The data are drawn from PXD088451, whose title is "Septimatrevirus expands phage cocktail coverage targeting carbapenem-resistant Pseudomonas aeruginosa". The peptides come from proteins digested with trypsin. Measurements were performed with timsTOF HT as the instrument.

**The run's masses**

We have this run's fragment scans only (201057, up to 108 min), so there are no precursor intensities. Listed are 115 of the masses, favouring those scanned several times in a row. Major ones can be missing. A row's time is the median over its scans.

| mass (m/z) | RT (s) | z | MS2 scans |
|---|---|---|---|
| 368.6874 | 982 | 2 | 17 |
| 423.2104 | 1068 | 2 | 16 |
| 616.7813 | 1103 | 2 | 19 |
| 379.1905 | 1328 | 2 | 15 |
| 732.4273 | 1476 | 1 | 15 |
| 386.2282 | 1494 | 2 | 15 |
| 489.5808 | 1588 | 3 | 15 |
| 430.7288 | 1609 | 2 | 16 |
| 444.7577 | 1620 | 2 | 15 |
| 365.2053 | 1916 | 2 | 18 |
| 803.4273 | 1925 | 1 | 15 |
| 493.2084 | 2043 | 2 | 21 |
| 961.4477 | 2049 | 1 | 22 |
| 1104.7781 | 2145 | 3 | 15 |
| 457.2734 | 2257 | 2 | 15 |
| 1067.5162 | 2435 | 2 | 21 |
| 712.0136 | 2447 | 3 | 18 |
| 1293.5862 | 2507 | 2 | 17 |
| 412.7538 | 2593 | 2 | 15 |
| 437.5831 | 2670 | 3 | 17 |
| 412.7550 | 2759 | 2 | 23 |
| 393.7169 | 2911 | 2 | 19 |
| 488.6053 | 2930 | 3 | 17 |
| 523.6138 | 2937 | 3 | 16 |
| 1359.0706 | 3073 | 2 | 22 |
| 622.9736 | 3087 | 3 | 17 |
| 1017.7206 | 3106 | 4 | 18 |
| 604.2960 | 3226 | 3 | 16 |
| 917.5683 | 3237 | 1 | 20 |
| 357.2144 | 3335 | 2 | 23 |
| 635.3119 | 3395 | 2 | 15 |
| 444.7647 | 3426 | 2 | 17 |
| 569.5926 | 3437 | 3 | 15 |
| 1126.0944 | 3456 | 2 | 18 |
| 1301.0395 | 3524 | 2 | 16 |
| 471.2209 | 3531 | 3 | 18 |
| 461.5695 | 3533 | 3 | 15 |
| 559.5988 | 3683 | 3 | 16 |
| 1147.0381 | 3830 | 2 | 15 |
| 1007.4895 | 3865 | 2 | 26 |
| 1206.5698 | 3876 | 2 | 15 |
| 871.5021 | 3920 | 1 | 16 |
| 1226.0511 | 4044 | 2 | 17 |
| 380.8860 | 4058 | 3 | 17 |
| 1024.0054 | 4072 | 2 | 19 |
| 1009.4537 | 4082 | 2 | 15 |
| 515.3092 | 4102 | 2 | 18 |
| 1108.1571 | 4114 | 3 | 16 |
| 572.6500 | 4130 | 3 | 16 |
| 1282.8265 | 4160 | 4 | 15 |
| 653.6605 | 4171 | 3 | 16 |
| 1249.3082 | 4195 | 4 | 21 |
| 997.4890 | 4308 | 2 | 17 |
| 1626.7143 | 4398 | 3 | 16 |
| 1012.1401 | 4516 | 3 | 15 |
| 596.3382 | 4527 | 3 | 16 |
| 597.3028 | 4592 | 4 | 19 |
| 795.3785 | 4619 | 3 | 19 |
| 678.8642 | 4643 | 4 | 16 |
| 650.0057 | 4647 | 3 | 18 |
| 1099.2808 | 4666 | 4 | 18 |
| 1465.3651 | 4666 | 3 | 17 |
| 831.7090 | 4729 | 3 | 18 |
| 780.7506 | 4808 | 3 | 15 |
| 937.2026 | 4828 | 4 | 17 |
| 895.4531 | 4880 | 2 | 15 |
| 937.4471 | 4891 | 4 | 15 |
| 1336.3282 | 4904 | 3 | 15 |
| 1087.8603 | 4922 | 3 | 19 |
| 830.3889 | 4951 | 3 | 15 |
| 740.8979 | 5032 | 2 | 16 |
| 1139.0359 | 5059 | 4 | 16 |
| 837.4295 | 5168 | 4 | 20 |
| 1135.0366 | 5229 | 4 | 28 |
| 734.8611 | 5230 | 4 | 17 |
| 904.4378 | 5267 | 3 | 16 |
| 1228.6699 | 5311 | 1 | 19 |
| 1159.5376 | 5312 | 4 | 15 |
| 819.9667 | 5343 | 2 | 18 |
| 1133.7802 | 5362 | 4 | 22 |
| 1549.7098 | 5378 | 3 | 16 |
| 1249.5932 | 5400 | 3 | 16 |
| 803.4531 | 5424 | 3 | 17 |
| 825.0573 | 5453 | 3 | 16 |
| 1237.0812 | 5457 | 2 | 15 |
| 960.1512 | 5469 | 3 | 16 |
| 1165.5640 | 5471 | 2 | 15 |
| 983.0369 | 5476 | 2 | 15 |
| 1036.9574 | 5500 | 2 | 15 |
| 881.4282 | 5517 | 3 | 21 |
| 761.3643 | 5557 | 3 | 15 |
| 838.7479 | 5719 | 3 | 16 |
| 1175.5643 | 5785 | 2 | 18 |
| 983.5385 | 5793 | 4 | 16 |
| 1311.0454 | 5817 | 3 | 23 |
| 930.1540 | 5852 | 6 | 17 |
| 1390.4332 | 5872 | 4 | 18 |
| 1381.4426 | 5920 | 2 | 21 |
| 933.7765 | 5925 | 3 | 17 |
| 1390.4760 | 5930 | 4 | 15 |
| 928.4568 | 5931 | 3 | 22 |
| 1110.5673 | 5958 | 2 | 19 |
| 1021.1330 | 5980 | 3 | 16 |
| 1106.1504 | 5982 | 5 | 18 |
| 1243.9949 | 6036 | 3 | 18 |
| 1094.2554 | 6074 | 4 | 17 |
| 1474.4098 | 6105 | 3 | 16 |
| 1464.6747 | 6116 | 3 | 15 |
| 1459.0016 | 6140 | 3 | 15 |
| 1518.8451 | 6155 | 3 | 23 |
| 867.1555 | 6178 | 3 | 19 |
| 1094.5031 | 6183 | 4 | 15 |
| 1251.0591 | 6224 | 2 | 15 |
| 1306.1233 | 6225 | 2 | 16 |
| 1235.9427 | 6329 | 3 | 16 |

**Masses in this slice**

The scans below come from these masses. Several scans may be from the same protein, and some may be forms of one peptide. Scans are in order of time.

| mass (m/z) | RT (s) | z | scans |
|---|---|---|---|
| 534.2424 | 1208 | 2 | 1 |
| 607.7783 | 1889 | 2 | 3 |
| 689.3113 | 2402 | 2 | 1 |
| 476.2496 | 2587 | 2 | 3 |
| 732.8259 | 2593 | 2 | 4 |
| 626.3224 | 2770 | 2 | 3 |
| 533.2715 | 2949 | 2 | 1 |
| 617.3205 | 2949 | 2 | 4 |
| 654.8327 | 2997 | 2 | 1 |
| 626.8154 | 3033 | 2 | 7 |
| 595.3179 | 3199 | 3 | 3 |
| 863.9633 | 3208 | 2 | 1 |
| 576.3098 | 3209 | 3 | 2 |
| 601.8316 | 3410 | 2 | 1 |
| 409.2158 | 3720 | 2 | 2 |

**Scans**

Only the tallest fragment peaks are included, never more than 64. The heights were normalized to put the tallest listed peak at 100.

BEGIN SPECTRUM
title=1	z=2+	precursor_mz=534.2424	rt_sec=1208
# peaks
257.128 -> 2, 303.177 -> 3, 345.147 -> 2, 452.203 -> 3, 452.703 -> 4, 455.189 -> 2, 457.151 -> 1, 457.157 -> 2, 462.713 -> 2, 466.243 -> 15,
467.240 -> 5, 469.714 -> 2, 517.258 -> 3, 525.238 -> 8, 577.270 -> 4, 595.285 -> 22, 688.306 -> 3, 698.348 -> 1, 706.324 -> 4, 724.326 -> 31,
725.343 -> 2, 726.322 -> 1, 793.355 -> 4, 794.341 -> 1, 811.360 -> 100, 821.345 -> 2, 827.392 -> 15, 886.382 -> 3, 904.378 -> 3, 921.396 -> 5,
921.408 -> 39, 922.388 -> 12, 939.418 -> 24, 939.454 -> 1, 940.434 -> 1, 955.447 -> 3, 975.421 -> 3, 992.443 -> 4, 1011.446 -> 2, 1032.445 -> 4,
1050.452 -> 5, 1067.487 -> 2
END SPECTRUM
Best candidate: GAQSEEYQR (99%)
Interpreted peaks: 811.36 y6, 921.41 y7-H2O, 724.33 y5, 939.42 y7, 595.29 y4, 466.24 y3, 922.39 y7-NH3, 525.24 p-H2O++, 577.27 y4-H2O, 706.32 y5-H2O, 992.44 y8-H2O, 793.36 y6-H2O, 303.18 y2, 257.13 b3, 455.19 b5-H2O

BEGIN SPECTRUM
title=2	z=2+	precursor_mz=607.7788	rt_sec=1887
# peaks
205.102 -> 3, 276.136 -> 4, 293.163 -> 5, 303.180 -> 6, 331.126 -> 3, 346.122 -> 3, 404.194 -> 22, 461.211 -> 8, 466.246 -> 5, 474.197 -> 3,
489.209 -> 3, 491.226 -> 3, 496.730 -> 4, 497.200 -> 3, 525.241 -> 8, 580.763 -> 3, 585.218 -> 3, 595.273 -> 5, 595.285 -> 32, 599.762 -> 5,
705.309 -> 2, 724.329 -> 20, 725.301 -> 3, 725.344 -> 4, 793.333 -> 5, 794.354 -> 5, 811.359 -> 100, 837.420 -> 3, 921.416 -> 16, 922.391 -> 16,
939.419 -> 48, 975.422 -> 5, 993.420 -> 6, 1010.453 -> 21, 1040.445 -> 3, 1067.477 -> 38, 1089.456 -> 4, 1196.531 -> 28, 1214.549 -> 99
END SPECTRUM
Against scan 1, the neutral mass is about 147.07 Da heavier. Recurring here: that scan's y2, y3, y4, y5, y6 and y7. Moved by the same mass: scan 1's b3 to 404.19 (b4 here).
Best candidate: FGAQSEEYQR (99%)
Interpreted peaks: 811.36 y6, 1214.55 p, 939.42 y7, 1067.48 y9, 595.29 y4, 404.19 b4, 1010.45 y8, 724.33 y5, 922.39 y7-NH3, 921.42 y7-H2O, 461.21 y7-H2O++, 525.24 y9-H2O++, 303.18 y2, 466.25 y3, 496.73 y8-H2O++, 276.14 b3, 491.23 b5, 474.20 b5-NH3

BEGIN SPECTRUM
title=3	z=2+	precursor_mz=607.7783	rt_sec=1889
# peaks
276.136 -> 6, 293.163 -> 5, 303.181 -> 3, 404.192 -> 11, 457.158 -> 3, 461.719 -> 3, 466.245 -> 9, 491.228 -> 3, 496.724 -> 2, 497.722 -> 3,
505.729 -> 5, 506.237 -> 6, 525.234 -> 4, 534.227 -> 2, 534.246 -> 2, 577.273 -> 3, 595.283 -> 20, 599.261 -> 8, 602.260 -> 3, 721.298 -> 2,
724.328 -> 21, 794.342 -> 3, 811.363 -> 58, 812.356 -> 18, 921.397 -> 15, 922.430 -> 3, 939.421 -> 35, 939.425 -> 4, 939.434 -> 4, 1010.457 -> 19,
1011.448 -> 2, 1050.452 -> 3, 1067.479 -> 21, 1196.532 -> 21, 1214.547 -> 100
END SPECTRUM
The same precursor as scan 2 and at about the same time. Recurring here: that scan's y2, y3, y4, y5, y6, y7, y8 and y9.
Best candidate: FGAQSEEYQR (99%)
Interpreted peaks: 1214.55 p, 811.36 y6, 939.42 y7, 1067.48 y9, 724.33 y5, 595.28 y4, 1010.46 y8, 404.19 b4, 466.25 y3, 599.26 p-NH3++, 276.14 b3, 505.73 y8++, 525.23 y9-H2O++, 303.18 y2, 602.26 b6-H2O, 1050.45 y9-NH3, 491.23 b5, 577.27 y4-H2O, 794.34 y6-NH3, 534.25 y9++, 496.72 y8-H2O++

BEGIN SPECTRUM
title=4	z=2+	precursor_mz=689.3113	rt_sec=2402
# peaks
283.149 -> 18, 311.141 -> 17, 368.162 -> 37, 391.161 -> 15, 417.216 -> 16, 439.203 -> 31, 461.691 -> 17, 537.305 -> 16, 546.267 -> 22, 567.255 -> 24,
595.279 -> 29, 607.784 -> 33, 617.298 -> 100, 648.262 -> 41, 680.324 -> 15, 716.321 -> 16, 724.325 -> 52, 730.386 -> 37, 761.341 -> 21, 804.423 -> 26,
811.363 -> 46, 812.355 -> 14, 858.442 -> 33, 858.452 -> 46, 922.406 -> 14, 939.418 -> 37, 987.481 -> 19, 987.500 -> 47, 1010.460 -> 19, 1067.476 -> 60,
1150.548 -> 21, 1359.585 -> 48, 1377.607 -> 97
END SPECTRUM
Against scan 2, the neutral mass is about 163.06 Da heavier. Recurring here: that scan's y4, y5, y6, y7, y8 and y9. Shifted by that mass: that scan's b3 to 439.20 (b4 here), b4 to 567.26 (b5 here).
Best candidate: YFGAQSEEYQR (99%)
Interpreted peaks: 1377.61 p, 1067.48 y9, 724.33 y5, 811.36 y6, 368.16 b3, 939.42 y7, 607.78 y10++, 439.20 b4, 595.28 y4, 567.26 b5, 1010.46 y8, 283.15 a2, 311.14 b2, 922.41 y7-NH3

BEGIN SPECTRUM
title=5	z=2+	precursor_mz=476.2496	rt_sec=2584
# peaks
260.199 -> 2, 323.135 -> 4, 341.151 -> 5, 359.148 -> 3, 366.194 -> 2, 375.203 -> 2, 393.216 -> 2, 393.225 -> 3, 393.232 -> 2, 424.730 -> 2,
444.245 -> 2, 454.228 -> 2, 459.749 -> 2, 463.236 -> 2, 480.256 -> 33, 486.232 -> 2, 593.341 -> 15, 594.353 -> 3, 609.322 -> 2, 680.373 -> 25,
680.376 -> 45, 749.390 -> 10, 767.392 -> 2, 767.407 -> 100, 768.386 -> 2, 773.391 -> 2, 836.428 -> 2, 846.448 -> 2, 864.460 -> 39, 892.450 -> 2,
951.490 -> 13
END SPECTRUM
Best candidate: SPSSISFAR (99%)
Interpreted peaks: 767.41 y7, 864.46 y8, 480.26 y4, 680.37 y6, 593.34 y5, 951.49 p, 749.39 y7-H2O, 393.23 y3, 846.45 y8-H2O, 375.20 y7-H2O++, 454.23 b5-H2O

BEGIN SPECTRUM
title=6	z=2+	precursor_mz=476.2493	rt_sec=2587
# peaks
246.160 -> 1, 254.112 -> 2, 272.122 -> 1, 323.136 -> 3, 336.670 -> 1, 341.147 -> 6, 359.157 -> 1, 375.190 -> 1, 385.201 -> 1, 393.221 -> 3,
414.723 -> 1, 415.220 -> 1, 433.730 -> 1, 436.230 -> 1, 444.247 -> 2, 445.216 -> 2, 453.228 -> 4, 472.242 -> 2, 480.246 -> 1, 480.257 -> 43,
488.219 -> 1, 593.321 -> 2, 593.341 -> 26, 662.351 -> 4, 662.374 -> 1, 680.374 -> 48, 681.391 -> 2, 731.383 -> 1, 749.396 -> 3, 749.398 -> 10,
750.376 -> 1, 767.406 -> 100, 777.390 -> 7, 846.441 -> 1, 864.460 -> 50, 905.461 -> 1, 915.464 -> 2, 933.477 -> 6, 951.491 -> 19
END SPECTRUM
Same precursor as scan 5 and at about the same time. The peaks in common include that scan's y3, y4, y5, y6, y7 and y8.
Best candidate: SPSSISFAR (99%)
Interpreted peaks: 767.41 y7, 864.46 y8, 680.37 y6, 480.26 y4, 593.34 y5, 951.49 p, 341.15 b4-H2O, 393.22 y3, 749.40 y7-H2O, 444.25 a5, 254.11 b3-H2O, 472.24 b5, 272.12 b3, 359.16 b4, 846.44 y8-H2O, 750.38 y7-NH3, 375.19 SSIS internal, 246.16 y2

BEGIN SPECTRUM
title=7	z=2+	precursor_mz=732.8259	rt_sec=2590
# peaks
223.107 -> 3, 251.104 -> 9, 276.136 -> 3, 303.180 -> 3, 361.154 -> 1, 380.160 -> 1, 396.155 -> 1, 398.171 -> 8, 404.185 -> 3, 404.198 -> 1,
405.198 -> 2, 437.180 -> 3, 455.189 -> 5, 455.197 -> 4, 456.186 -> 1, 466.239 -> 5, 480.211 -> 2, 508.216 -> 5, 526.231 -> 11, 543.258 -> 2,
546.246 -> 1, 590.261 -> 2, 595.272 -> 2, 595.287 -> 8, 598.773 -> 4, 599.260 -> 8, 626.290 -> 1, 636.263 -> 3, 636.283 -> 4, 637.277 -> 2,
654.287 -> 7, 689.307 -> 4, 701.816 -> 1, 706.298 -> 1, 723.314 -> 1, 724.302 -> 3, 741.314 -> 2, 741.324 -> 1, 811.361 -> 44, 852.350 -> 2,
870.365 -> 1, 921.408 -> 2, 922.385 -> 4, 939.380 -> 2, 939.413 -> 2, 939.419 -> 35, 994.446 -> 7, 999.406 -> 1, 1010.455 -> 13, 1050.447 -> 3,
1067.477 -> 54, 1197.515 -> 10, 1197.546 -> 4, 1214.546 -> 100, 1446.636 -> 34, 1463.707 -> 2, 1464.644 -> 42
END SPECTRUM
Relative to scan 4, this peptide measures about 87.03 Da heavier. The peaks in common include scan 4's y4, y6, y7, y8 and y9. Shifted by that mass: scan 4's b2 to 398.17 (b3 here), b3 to 455.19 (b4 here), b4 to 526.23 (b5 here), b5 to 654.29 (b6 here).
Best candidate: SYFGAQSEEYQR (99%)
Interpreted peaks: 1214.55 y10, 1067.48 y9, 811.36 y6, 1464.64 p, 939.42 y7, 1010.46 y8, 526.23 b5, 1197.52 y10-NH3, 251.10 b2, 599.26 y10-NH3++, 398.17 b3, 595.29 y4, 654.29 b6, 455.19 b4, 466.24 y3, 508.22 b5-H2O, 689.31 y11++, 922.39 y7-NH3, 598.77 y10-H2O++, 636.28 b6-H2O, 1050.45 y9-NH3, 223.11 a2, 276.14 FGA internal, 303.18 y2, 437.18 b4-H2O, 921.41 y7-H2O, 852.35 b8-H2O, 741.32 b7, 999.41 b9, 870.37 b8, 626.29 a6, 380.16 b3-H2O, 723.31 b7-H2O

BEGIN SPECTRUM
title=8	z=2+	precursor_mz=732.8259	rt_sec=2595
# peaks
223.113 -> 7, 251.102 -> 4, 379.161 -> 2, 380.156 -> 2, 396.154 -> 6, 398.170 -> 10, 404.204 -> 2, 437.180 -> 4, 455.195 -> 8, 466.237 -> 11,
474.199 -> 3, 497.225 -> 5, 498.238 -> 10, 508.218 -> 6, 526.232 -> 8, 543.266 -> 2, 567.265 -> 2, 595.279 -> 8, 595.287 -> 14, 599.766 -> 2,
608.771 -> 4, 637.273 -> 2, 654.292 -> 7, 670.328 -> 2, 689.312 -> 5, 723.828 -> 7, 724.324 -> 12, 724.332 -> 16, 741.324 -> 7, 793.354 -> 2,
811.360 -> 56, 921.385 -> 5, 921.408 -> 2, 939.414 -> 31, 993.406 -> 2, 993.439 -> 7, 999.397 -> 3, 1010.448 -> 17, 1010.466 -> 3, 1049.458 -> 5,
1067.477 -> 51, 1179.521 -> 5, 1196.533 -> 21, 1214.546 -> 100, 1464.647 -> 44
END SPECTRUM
Same precursor as scan 7 and at about the same time. The peaks in common include scan 7's y3, y4, y6, y7, y8, y9, y10 and y11++.
Best candidate: SYFGAQSEEYQR (99%)
Interpreted peaks: 1214.55 y10, 811.36 y6, 1067.48 y9, 1464.65 p, 939.41 y7, 1196.53 y10-H2O, 1010.45 y8, 595.29 y4, 724.32 y5, 466.24 y3, 498.24 a5, 398.17 b3, 526.23 b5, 455.20 b4, 993.44 y8-NH3, 654.29 b6, 741.32 b7, 723.83 p-H2O++, 508.22 b5-H2O, 689.31 y11++, 1049.46 y9-H2O, 497.23 y8-NH3++, 437.18 b4-H2O, 251.10 b2, 999.40 b9, 793.35 y6-H2O, 921.41 y7-H2O, 380.16 b3-H2O, 637.27 b6-NH3

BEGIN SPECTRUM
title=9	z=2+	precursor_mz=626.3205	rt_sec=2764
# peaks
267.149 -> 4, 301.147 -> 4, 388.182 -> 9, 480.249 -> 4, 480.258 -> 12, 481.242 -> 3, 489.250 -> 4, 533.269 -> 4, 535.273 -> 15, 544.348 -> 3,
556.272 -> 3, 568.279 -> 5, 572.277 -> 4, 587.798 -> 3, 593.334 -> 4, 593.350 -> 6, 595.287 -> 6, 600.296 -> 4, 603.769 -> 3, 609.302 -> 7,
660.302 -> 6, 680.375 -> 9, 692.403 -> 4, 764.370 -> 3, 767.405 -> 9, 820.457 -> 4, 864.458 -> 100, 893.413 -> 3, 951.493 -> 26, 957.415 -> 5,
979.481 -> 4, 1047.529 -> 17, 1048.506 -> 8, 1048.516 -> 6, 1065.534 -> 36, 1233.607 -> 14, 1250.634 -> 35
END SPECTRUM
Against scan 5, the neutral mass is about 300.14 Da heavier. Shared peaks include scan 5's y4, y5, y6, y7 and y8.
Best candidate: SVNSPSSISFAR (99%)
Interpreted peaks: 864.46 y8, 1065.53 y10, 951.49 y9, 1047.53 y10-H2O, 480.26 y4, 680.38 y6, 767.41 y7, 388.18 b4, 1048.51 y10-NH3, 301.15 b3, 533.27 y10++, 593.33 y5, 572.28 b6

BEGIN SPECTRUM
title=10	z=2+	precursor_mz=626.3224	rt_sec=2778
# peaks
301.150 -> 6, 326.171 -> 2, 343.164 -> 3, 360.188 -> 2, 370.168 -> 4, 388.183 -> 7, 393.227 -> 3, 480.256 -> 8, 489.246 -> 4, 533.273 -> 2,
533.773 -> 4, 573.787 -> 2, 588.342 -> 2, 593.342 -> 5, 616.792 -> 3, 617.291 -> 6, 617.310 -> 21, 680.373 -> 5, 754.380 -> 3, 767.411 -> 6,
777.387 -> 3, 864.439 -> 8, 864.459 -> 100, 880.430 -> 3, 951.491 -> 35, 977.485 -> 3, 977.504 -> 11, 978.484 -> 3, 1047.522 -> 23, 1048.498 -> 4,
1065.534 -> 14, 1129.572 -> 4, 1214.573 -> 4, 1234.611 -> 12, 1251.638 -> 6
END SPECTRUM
Same precursor as scan 9 and at about the same time. Recurring here: scan 9's y4, y5, y6, y7, y8, y9, y10 and y10++.
Best candidate: SVNSPSSISFAR (99%)
Interpreted peaks: 864.46 y8, 951.49 y9, 1047.52 y10-H2O, 617.31 p-H2O++, 1065.53 y10, 480.26 y4, 388.18 b4, 301.15 b3, 1251.64 p, 767.41 y7, 680.37 y6, 593.34 y5, 1048.50 y10-NH3, 370.17 b4-H2O, 754.38 b8-H2O, 393.23 y3, 533.27 y10++, 360.19 a4

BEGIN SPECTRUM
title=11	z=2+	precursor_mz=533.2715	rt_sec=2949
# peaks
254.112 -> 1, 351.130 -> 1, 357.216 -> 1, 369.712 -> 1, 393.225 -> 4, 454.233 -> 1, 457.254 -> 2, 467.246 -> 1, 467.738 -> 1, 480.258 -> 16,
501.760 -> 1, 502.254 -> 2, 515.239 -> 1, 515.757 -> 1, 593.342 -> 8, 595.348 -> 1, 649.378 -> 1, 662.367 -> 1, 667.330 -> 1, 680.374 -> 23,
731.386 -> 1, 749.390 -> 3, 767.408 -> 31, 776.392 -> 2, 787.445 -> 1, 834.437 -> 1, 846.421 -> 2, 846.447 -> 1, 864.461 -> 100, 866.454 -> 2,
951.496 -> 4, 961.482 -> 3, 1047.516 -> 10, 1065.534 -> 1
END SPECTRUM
Compared with scan 5, the neutral mass is about 114.04 Da heavier. The peaks in common include that scan's y3, y4, y5, y6, y7 and y8.
Best candidate: NSPSSISFAR (99%)
Interpreted peaks: 864.46 y8, 767.41 y7, 680.37 y6, 480.26 y4, 593.34 y5, 951.50 y9, 393.23 y3, 749.39 y7-H2O, 1065.53 p, 467.74 y9-NH3++, 467.25 y9-H2O++, 846.45 y8-H2O, 662.37 y6-H2O

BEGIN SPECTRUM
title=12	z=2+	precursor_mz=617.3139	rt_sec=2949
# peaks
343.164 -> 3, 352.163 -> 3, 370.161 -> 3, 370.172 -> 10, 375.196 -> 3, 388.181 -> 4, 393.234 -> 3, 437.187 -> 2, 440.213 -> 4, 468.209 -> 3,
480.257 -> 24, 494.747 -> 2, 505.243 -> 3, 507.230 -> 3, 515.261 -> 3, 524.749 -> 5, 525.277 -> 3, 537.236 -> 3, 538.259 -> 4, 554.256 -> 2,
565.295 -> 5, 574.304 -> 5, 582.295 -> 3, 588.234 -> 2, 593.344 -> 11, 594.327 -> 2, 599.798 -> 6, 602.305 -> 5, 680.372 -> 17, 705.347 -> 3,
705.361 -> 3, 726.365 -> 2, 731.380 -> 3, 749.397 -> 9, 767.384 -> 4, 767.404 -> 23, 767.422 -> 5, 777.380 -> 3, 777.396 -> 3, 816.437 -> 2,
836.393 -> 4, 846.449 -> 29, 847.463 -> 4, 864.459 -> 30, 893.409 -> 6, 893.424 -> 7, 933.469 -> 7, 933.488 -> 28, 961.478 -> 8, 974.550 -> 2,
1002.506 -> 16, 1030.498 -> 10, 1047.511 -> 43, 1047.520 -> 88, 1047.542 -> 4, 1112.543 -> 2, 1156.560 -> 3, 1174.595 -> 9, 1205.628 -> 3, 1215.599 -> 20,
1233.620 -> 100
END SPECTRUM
Against scan 9, this peptide measures about 18.01 Da lighter. The peaks in common include scan 9's y4, y5, y6, y7 and y8. Shifted by that mass: that scan's b4 to 370.17, b6 to 554.26, y9 to 933.49, y10 to 1047.52.
Best candidate: SVNS[-18.0106]PSSISFAR (70%); or SVNSPS[-18.0106]SISFAR (20%)
Interpreted peaks, assuming the first: 1233.62 p, 1047.52 y10, 864.46 y8, 846.45 y8-H2O, 933.49 y9, 480.26 y4, 767.40 y7, 680.37 y6, 593.34 y5, 1030.50 y10-NH3, 370.17 b4, 749.40 y7-H2O, 352.16 b4-H2O, 515.26 y10-H2O++, 537.24 b6-NH3, 554.26 b6

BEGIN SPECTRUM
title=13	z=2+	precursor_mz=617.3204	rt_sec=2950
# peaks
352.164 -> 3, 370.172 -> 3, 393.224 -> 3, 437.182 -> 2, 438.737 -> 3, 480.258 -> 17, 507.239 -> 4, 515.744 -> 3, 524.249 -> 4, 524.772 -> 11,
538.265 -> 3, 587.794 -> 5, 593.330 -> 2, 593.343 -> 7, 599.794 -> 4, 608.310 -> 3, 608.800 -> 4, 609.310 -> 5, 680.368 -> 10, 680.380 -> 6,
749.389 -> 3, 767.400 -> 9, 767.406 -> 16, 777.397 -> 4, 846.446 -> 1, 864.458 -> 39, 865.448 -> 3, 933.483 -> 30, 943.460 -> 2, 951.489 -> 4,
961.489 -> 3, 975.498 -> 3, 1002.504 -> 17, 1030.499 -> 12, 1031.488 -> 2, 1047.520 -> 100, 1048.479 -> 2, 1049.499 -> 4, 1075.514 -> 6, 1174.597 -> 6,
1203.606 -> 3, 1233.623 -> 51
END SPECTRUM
Against scan 9, the neutral mass is about 18.00 Da lighter. Recurring here: scan 9's y4, y5, y6, y7 and y8. Shifted by that mass: that scan's b4 to 370.17, y9 to 933.48, y10 to 1047.52.
Best candidate: SVNS[-18.0106]PSSISFAR (90%)
Interpreted peaks: 1047.52 y10, 1233.62 p, 864.46 y8, 933.48 y9, 480.26 y4, 767.41 y7, 1030.50 y10-NH3, 680.37 y6, 593.34 y5, 608.80 p-NH3++, 370.17 b4, 608.31 p-H2O++, 515.74 y10-NH3++, 393.22 y3, 352.16 b4-H2O, 749.39 y7-H2O, 846.45 y8-H2O

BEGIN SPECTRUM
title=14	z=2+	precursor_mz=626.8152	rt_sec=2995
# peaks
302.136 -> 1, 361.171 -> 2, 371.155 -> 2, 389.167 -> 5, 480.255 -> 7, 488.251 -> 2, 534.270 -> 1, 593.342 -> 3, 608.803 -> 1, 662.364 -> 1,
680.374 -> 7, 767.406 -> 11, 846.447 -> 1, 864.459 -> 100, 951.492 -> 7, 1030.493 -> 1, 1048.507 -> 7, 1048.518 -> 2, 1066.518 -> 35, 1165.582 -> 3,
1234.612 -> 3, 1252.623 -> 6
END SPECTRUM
Compared with scan 10, the neutral mass is about 0.99 Da heavier. The peaks in common include that scan's y4, y5, y6, y7, y8 and y9. Shifted by that mass: scan 10's b3 to 302.14, b4 to 389.17, y10 to 1066.52.
Best candidate: SVN[+0.9840]SPSSISFAR (99%)
Interpreted peaks: 864.46 y8, 1066.52 y10, 767.41 y7, 951.49 y9, 1048.51 y10-H2O, 480.26 y4, 680.37 y6, 1252.62 p, 389.17 b4, 1165.58 y11, 593.34 y5, 371.16 b4-H2O, 361.17 a4, 846.45 y8-H2O, 662.36 y6-H2O, 302.14 b3

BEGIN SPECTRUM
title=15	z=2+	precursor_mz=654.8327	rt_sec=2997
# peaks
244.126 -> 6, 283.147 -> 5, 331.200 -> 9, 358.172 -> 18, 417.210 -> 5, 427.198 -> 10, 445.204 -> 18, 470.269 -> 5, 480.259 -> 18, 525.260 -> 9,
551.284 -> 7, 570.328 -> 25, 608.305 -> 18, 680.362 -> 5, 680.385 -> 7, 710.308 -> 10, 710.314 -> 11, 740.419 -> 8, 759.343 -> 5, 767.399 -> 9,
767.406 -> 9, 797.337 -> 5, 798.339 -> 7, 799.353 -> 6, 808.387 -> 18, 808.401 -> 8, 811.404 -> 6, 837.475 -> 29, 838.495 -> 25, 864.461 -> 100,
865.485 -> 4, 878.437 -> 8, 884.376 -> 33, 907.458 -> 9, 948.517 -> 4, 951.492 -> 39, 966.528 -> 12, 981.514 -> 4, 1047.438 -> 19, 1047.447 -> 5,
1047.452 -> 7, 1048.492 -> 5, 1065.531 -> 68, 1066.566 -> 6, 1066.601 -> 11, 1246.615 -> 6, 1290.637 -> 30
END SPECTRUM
Against scan 10, this peptide measures about 57.02 Da heavier. Shared peaks include scan 10's y4, y7, y8, y9 and y10. Shifted by that mass: that scan's b3 to 358.17, b4 to 445.20.
Best candidate: [+57.0215]-SVNSPSSISFAR (65%)
Interpreted peaks: 864.46 y8, 1065.53 y10, 951.49 y9, 480.26 y4, 445.20 b4, 358.17 b3, 427.20 b4-H2O, 767.41 y7, 244.13 b2, 811.40 b8-H2O, 417.21 a4, 1048.49 y10-NH3

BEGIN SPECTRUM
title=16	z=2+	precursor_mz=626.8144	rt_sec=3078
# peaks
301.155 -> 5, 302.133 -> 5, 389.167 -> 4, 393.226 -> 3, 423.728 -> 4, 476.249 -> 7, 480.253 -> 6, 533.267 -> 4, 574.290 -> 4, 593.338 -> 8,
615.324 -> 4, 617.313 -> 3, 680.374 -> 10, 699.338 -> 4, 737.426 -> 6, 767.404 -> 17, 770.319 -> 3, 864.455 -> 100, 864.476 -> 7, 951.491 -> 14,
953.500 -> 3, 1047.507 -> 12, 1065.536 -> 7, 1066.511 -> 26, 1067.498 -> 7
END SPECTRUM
Same precursor as scan 14. The peaks in common include that scan's b4, y4, y5, y6, y7, y8, y9 and y10.
Best candidate: SVN[+0.9840]SPSSISFAR (90%)
Interpreted peaks: 864.46 y8, 1066.51 y10, 767.40 y7, 951.49 y9, 680.37 y6, 593.34 y5, 476.25 y9++, 480.25 y4, 302.13 b3, 389.17 b4, 423.73 y8-H2O++, 574.29 y11-H2O++, 393.23 y3

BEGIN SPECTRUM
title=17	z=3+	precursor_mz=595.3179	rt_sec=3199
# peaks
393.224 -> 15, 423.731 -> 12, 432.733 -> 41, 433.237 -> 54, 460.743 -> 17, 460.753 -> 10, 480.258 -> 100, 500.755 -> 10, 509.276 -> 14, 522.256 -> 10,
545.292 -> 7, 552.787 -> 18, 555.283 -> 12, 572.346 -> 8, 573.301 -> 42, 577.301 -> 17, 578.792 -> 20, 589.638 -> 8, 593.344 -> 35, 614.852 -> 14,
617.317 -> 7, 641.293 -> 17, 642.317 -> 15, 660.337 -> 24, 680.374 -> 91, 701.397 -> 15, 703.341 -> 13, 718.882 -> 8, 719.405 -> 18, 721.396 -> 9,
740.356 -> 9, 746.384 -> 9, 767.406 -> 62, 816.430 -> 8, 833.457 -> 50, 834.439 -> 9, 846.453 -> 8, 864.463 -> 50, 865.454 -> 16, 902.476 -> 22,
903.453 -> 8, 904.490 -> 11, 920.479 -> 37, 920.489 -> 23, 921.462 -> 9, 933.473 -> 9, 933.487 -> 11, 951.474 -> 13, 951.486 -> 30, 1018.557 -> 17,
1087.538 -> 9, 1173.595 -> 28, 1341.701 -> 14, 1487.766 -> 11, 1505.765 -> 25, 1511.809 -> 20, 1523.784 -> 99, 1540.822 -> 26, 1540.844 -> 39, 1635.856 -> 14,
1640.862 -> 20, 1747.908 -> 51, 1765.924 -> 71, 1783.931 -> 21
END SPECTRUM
Against scan 10, the neutral mass is about 532.30 Da heavier. Shared peaks include scan 10's y3, y4, y5, y6, y7, y8 and y9. Shifted by that mass: scan 10's b3 to 833.46 (b7 here), b4 to 920.48 (b8 here).
Best candidate: FISK[+57.0215]SVNSPSSISFAR (70%)
Interpreted peaks: 480.26 y4, 1523.78 y14, 680.37 y6, 767.41 y7, 833.46 b7, 864.46 y8, 432.73 y8++, 920.48 b8, 593.34 y5, 951.49 y9, 1173.60 b11-H2O, 1505.77 y14-H2O, 902.48 b8-H2O, 1783.93 p, 719.41 b6, 552.79 b10++, 460.74 b8++, 393.22 y3, 701.40 b6-H2O, 509.28 b9++, 423.73 y8-H2O++, 500.76 b9-NH3++, 933.47 y9-H2O, 1087.54 b10-NH3, 589.64 p-NH3+++, 816.43 b7-NH3, 718.88 y13++, 903.45 b8-NH3, 846.45 y8-H2O, 617.32 y12-H2O++

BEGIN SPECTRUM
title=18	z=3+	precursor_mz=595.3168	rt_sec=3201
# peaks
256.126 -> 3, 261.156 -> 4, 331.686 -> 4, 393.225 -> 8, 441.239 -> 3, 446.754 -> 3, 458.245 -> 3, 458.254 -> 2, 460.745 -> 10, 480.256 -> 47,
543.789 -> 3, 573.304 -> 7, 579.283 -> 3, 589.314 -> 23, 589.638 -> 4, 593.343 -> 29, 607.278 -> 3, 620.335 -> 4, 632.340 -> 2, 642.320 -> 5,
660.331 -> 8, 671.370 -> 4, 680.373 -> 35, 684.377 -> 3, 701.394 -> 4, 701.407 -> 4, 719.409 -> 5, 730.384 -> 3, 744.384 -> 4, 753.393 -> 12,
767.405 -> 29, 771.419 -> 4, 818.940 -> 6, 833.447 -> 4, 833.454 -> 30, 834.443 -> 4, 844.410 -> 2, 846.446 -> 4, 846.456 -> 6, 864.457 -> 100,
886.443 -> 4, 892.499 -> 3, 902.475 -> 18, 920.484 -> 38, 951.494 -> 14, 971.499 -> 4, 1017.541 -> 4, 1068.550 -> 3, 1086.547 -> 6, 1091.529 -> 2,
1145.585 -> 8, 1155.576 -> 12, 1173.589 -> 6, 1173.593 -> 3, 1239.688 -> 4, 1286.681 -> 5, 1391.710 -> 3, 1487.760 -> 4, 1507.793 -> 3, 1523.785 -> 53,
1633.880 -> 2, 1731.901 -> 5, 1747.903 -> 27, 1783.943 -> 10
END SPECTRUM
Compared with scan 10, the neutral mass is about 532.30 Da heavier. Shared peaks include that scan's y3, y4, y5, y6, y7, y8 and y9. Shifted by that mass: scan 10's b3 to 833.45 (b7 here), b4 to 920.48 (b8 here).
Best candidate: FISK[+57.0215]SVNSPSSISFAR (70%)
Interpreted peaks: 864.46 y8, 1523.79 y14, 480.26 y4, 920.48 b8, 680.37 y6, 833.45 b7, 767.41 y7, 593.34 y5, 589.31 p-H2O+++, 902.48 b8-H2O, 951.49 y9, 753.39 y14-H2O++, 1783.94 p, 460.75 b8++, 393.23 y3, 818.94 y15++, 1086.55 b10-H2O, 1173.59 b11-H2O, 719.41 b6, 1286.68 b12-H2O, 1017.54 b9, 701.39 b6-H2O, 331.69 y6-H2O++, 620.34 b5, 846.45 y8-H2O, 589.64 p-NH3+++, 261.16 b2, 1391.71 b13, 543.79 b10-H2O++

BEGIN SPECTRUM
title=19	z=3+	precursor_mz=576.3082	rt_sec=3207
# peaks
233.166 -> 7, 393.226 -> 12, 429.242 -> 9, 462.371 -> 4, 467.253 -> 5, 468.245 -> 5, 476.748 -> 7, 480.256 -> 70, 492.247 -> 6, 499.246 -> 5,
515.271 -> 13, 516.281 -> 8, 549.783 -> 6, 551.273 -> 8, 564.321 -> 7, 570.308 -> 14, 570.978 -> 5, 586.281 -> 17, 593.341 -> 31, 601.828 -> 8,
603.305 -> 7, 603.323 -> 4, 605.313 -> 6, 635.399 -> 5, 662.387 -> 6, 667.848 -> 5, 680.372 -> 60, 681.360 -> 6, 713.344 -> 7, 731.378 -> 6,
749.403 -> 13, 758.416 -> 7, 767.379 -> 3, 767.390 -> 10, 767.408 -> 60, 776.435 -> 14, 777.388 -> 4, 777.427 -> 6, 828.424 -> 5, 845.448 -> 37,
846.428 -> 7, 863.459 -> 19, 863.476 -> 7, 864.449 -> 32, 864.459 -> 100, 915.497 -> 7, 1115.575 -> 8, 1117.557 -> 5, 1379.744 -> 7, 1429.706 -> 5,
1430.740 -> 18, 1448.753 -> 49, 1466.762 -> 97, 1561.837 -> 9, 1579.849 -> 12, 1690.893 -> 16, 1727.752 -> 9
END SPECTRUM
Compared with scan 10, this peptide measures about 475.27 Da heavier. The peaks in common include that scan's y3, y4, y5, y6, y7 and y8. Moved by the same mass: scan 10's b3 to 776.44 (b7 here), b4 to 863.46 (b8 here).
Best candidate: FISKSVNSPSSISFAR (99%)
Interpreted peaks: 864.46 y8, 1466.76 y14, 480.26 y4, 767.41 y7, 680.37 y6, 1448.75 y14-H2O, 845.45 b8-H2O, 593.34 y5, 863.46 b8, 570.31 p-H2O+++, 776.44 b7, 749.40 y7-H2O, 515.27 b10-H2O++, 1579.85 y15, 393.23 y3, 1561.84 y15-H2O, 233.17 a2, 758.42 b7-H2O, 1379.74 y13, 846.43 b8-NH3, 662.39 b6, 681.36 y13-H2O++, 667.85 b13++, 1117.56 b11-NH3

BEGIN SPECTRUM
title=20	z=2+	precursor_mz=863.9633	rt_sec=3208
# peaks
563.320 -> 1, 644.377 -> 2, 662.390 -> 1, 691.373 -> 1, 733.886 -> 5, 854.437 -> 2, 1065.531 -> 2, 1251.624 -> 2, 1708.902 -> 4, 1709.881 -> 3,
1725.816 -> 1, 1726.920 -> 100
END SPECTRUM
Best candidate: FISKSVNSPSSISFAR (90%)
Interpreted peaks: 1726.92 p, 733.89 y14++, 1251.62 y12, 644.38 b6-H2O, 1065.53 y10, 662.39 b6, 563.32 b5

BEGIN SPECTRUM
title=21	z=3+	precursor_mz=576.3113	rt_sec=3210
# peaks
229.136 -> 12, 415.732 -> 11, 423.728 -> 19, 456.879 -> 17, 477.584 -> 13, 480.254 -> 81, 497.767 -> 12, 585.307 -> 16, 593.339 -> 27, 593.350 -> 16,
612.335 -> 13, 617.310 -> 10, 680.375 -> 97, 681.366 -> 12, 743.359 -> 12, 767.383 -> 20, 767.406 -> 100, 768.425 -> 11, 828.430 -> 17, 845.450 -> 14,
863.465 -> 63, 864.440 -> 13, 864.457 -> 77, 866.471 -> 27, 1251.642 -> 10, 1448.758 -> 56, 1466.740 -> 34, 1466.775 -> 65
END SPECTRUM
The same precursor as scan 19 and at about the same time. Shared peaks include scan 19's b8, y4, y5, y6, y7, y8 and y14.
Best candidate: FISKSVNSPSSISFAR (90%)
Interpreted peaks: 767.41 y7, 680.38 y6, 480.25 y4, 864.46 y8, 1466.78 y14, 863.47 b8, 1448.76 y14-H2O, 593.34 y5, 423.73 b8-NH3++, 845.45 b8-H2O, 681.37 y13-H2O++, 617.31 y12-H2O++, 1251.64 y12

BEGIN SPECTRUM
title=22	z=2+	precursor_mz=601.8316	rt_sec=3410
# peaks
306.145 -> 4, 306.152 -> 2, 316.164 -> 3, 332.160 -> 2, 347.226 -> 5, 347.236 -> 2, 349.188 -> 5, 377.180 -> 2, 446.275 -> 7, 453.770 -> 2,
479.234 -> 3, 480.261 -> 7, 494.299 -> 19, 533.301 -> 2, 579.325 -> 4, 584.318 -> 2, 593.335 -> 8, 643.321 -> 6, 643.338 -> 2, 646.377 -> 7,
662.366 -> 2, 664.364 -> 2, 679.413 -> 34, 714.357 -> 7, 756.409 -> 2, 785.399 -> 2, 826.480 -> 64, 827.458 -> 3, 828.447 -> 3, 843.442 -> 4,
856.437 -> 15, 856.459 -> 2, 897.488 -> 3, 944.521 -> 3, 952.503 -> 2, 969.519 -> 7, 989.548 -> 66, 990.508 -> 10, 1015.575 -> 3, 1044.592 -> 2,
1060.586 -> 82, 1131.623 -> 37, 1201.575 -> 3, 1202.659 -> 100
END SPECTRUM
Best candidate: AAAYFK[+57.0215]FISK (90%)
Interpreted peaks: 1202.66 p, 1060.59 y8, 989.55 y7, 826.48 y6, 1131.62 y9, 679.41 y5, 494.30 y4, 856.44 b7, 969.52 b8, 446.28 K[+57.0215]FI internal, 480.26 FK[+57.0215]F internal, 643.32 YFK[+57.0215]F internal, 349.19 a4, 347.23 y3, 306.15 AAY internal, 828.45 a7, 377.18 b4, 952.50 b8-NH3

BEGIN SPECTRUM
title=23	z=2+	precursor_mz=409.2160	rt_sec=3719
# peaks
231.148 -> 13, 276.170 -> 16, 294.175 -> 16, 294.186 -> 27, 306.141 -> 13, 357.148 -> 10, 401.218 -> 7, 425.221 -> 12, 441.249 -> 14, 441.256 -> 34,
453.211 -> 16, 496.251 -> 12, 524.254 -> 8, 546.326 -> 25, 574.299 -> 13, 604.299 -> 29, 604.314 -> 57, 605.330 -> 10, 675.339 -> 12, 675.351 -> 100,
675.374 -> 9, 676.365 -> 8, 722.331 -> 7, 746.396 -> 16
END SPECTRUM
Compared with scan 22, this peptide measures about 385.23 Da lighter. Shifted by that mass: scan 22's y5 to 294.19 (y2 here), y6 to 441.25 (y3 here), y7 to 604.31 (y4 here), y8 to 675.35 (y5 here), y9 to 746.40 (y6 here).
Best candidate: AAAYFKF (99%)
Interpreted peaks: 675.35 y5, 604.31 y4, 294.19 y2, 276.17 y2-H2O, 746.40 y6, 441.25 y3, 524.25 b5

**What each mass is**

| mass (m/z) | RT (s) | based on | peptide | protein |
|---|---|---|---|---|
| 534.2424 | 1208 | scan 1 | GAQSEEYQR | Uncharacterized protein (A0A6M4B9K2) |
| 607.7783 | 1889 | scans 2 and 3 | FGAQSEEYQR | Uncharacterized protein (A0A6M4B9K2) |
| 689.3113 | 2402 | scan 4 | YFGAQSEEYQR | Uncharacterized protein (A0A6M4B9K2) |
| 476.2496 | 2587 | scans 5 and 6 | SPSSISFAR | Uncharacterized protein (A0A6M4B9K2) |
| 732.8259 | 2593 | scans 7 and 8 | SYFGAQSEEYQR | Uncharacterized protein (A0A6M4B9K2) |
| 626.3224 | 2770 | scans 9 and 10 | SVNSPSSISFAR | Uncharacterized protein (A0A6M4B9K2) |
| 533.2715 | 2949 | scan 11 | NSPSSISFAR | Uncharacterized protein (A0A6M4B9K2) |
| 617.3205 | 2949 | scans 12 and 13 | SVNS[-18.0106]PSSISFAR | Uncharacterized protein (A0A6M4B9K2) |
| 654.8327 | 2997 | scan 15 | [+57.0215]-SVNSPSSISFAR (uncertain) | Uncharacterized protein (A0A6M4B9K2), if the peptide is right |
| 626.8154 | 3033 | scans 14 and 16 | SVN[+0.9840]SPSSISFAR | Uncharacterized protein (A0A6M4B9K2) |
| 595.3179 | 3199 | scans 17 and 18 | FISK[+57.0215]SVNSPSSISFAR (uncertain) | Uncharacterized protein (A0A6M4B9K2), if the peptide is right |
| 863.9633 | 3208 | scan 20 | FISKSVNSPSSISFAR | Uncharacterized protein (A0A6M4B9K2) |
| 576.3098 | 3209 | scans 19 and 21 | FISKSVNSPSSISFAR | Uncharacterized protein (A0A6M4B9K2) |
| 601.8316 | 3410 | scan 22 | AAAYFK[+57.0215]FISK | Uncharacterized protein (A0A6M4B9K2) |
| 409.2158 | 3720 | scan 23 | AAAYFKF | Uncharacterized protein (A0A6M4B9K2) |

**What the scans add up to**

- Scans 1, 2, 3, 4, 5, 6, 7, 8, 9, 10, 11, 12, 13, 14, 16, 19, 20, 21, 22 and 23: 10 peptides of Uncharacterized protein (A0A6M4B9K2, Pseudomonas phage Epa15). These scans cover residues 23-56 of its 475 residues. Scans 15, 17 and 18 may belong here too.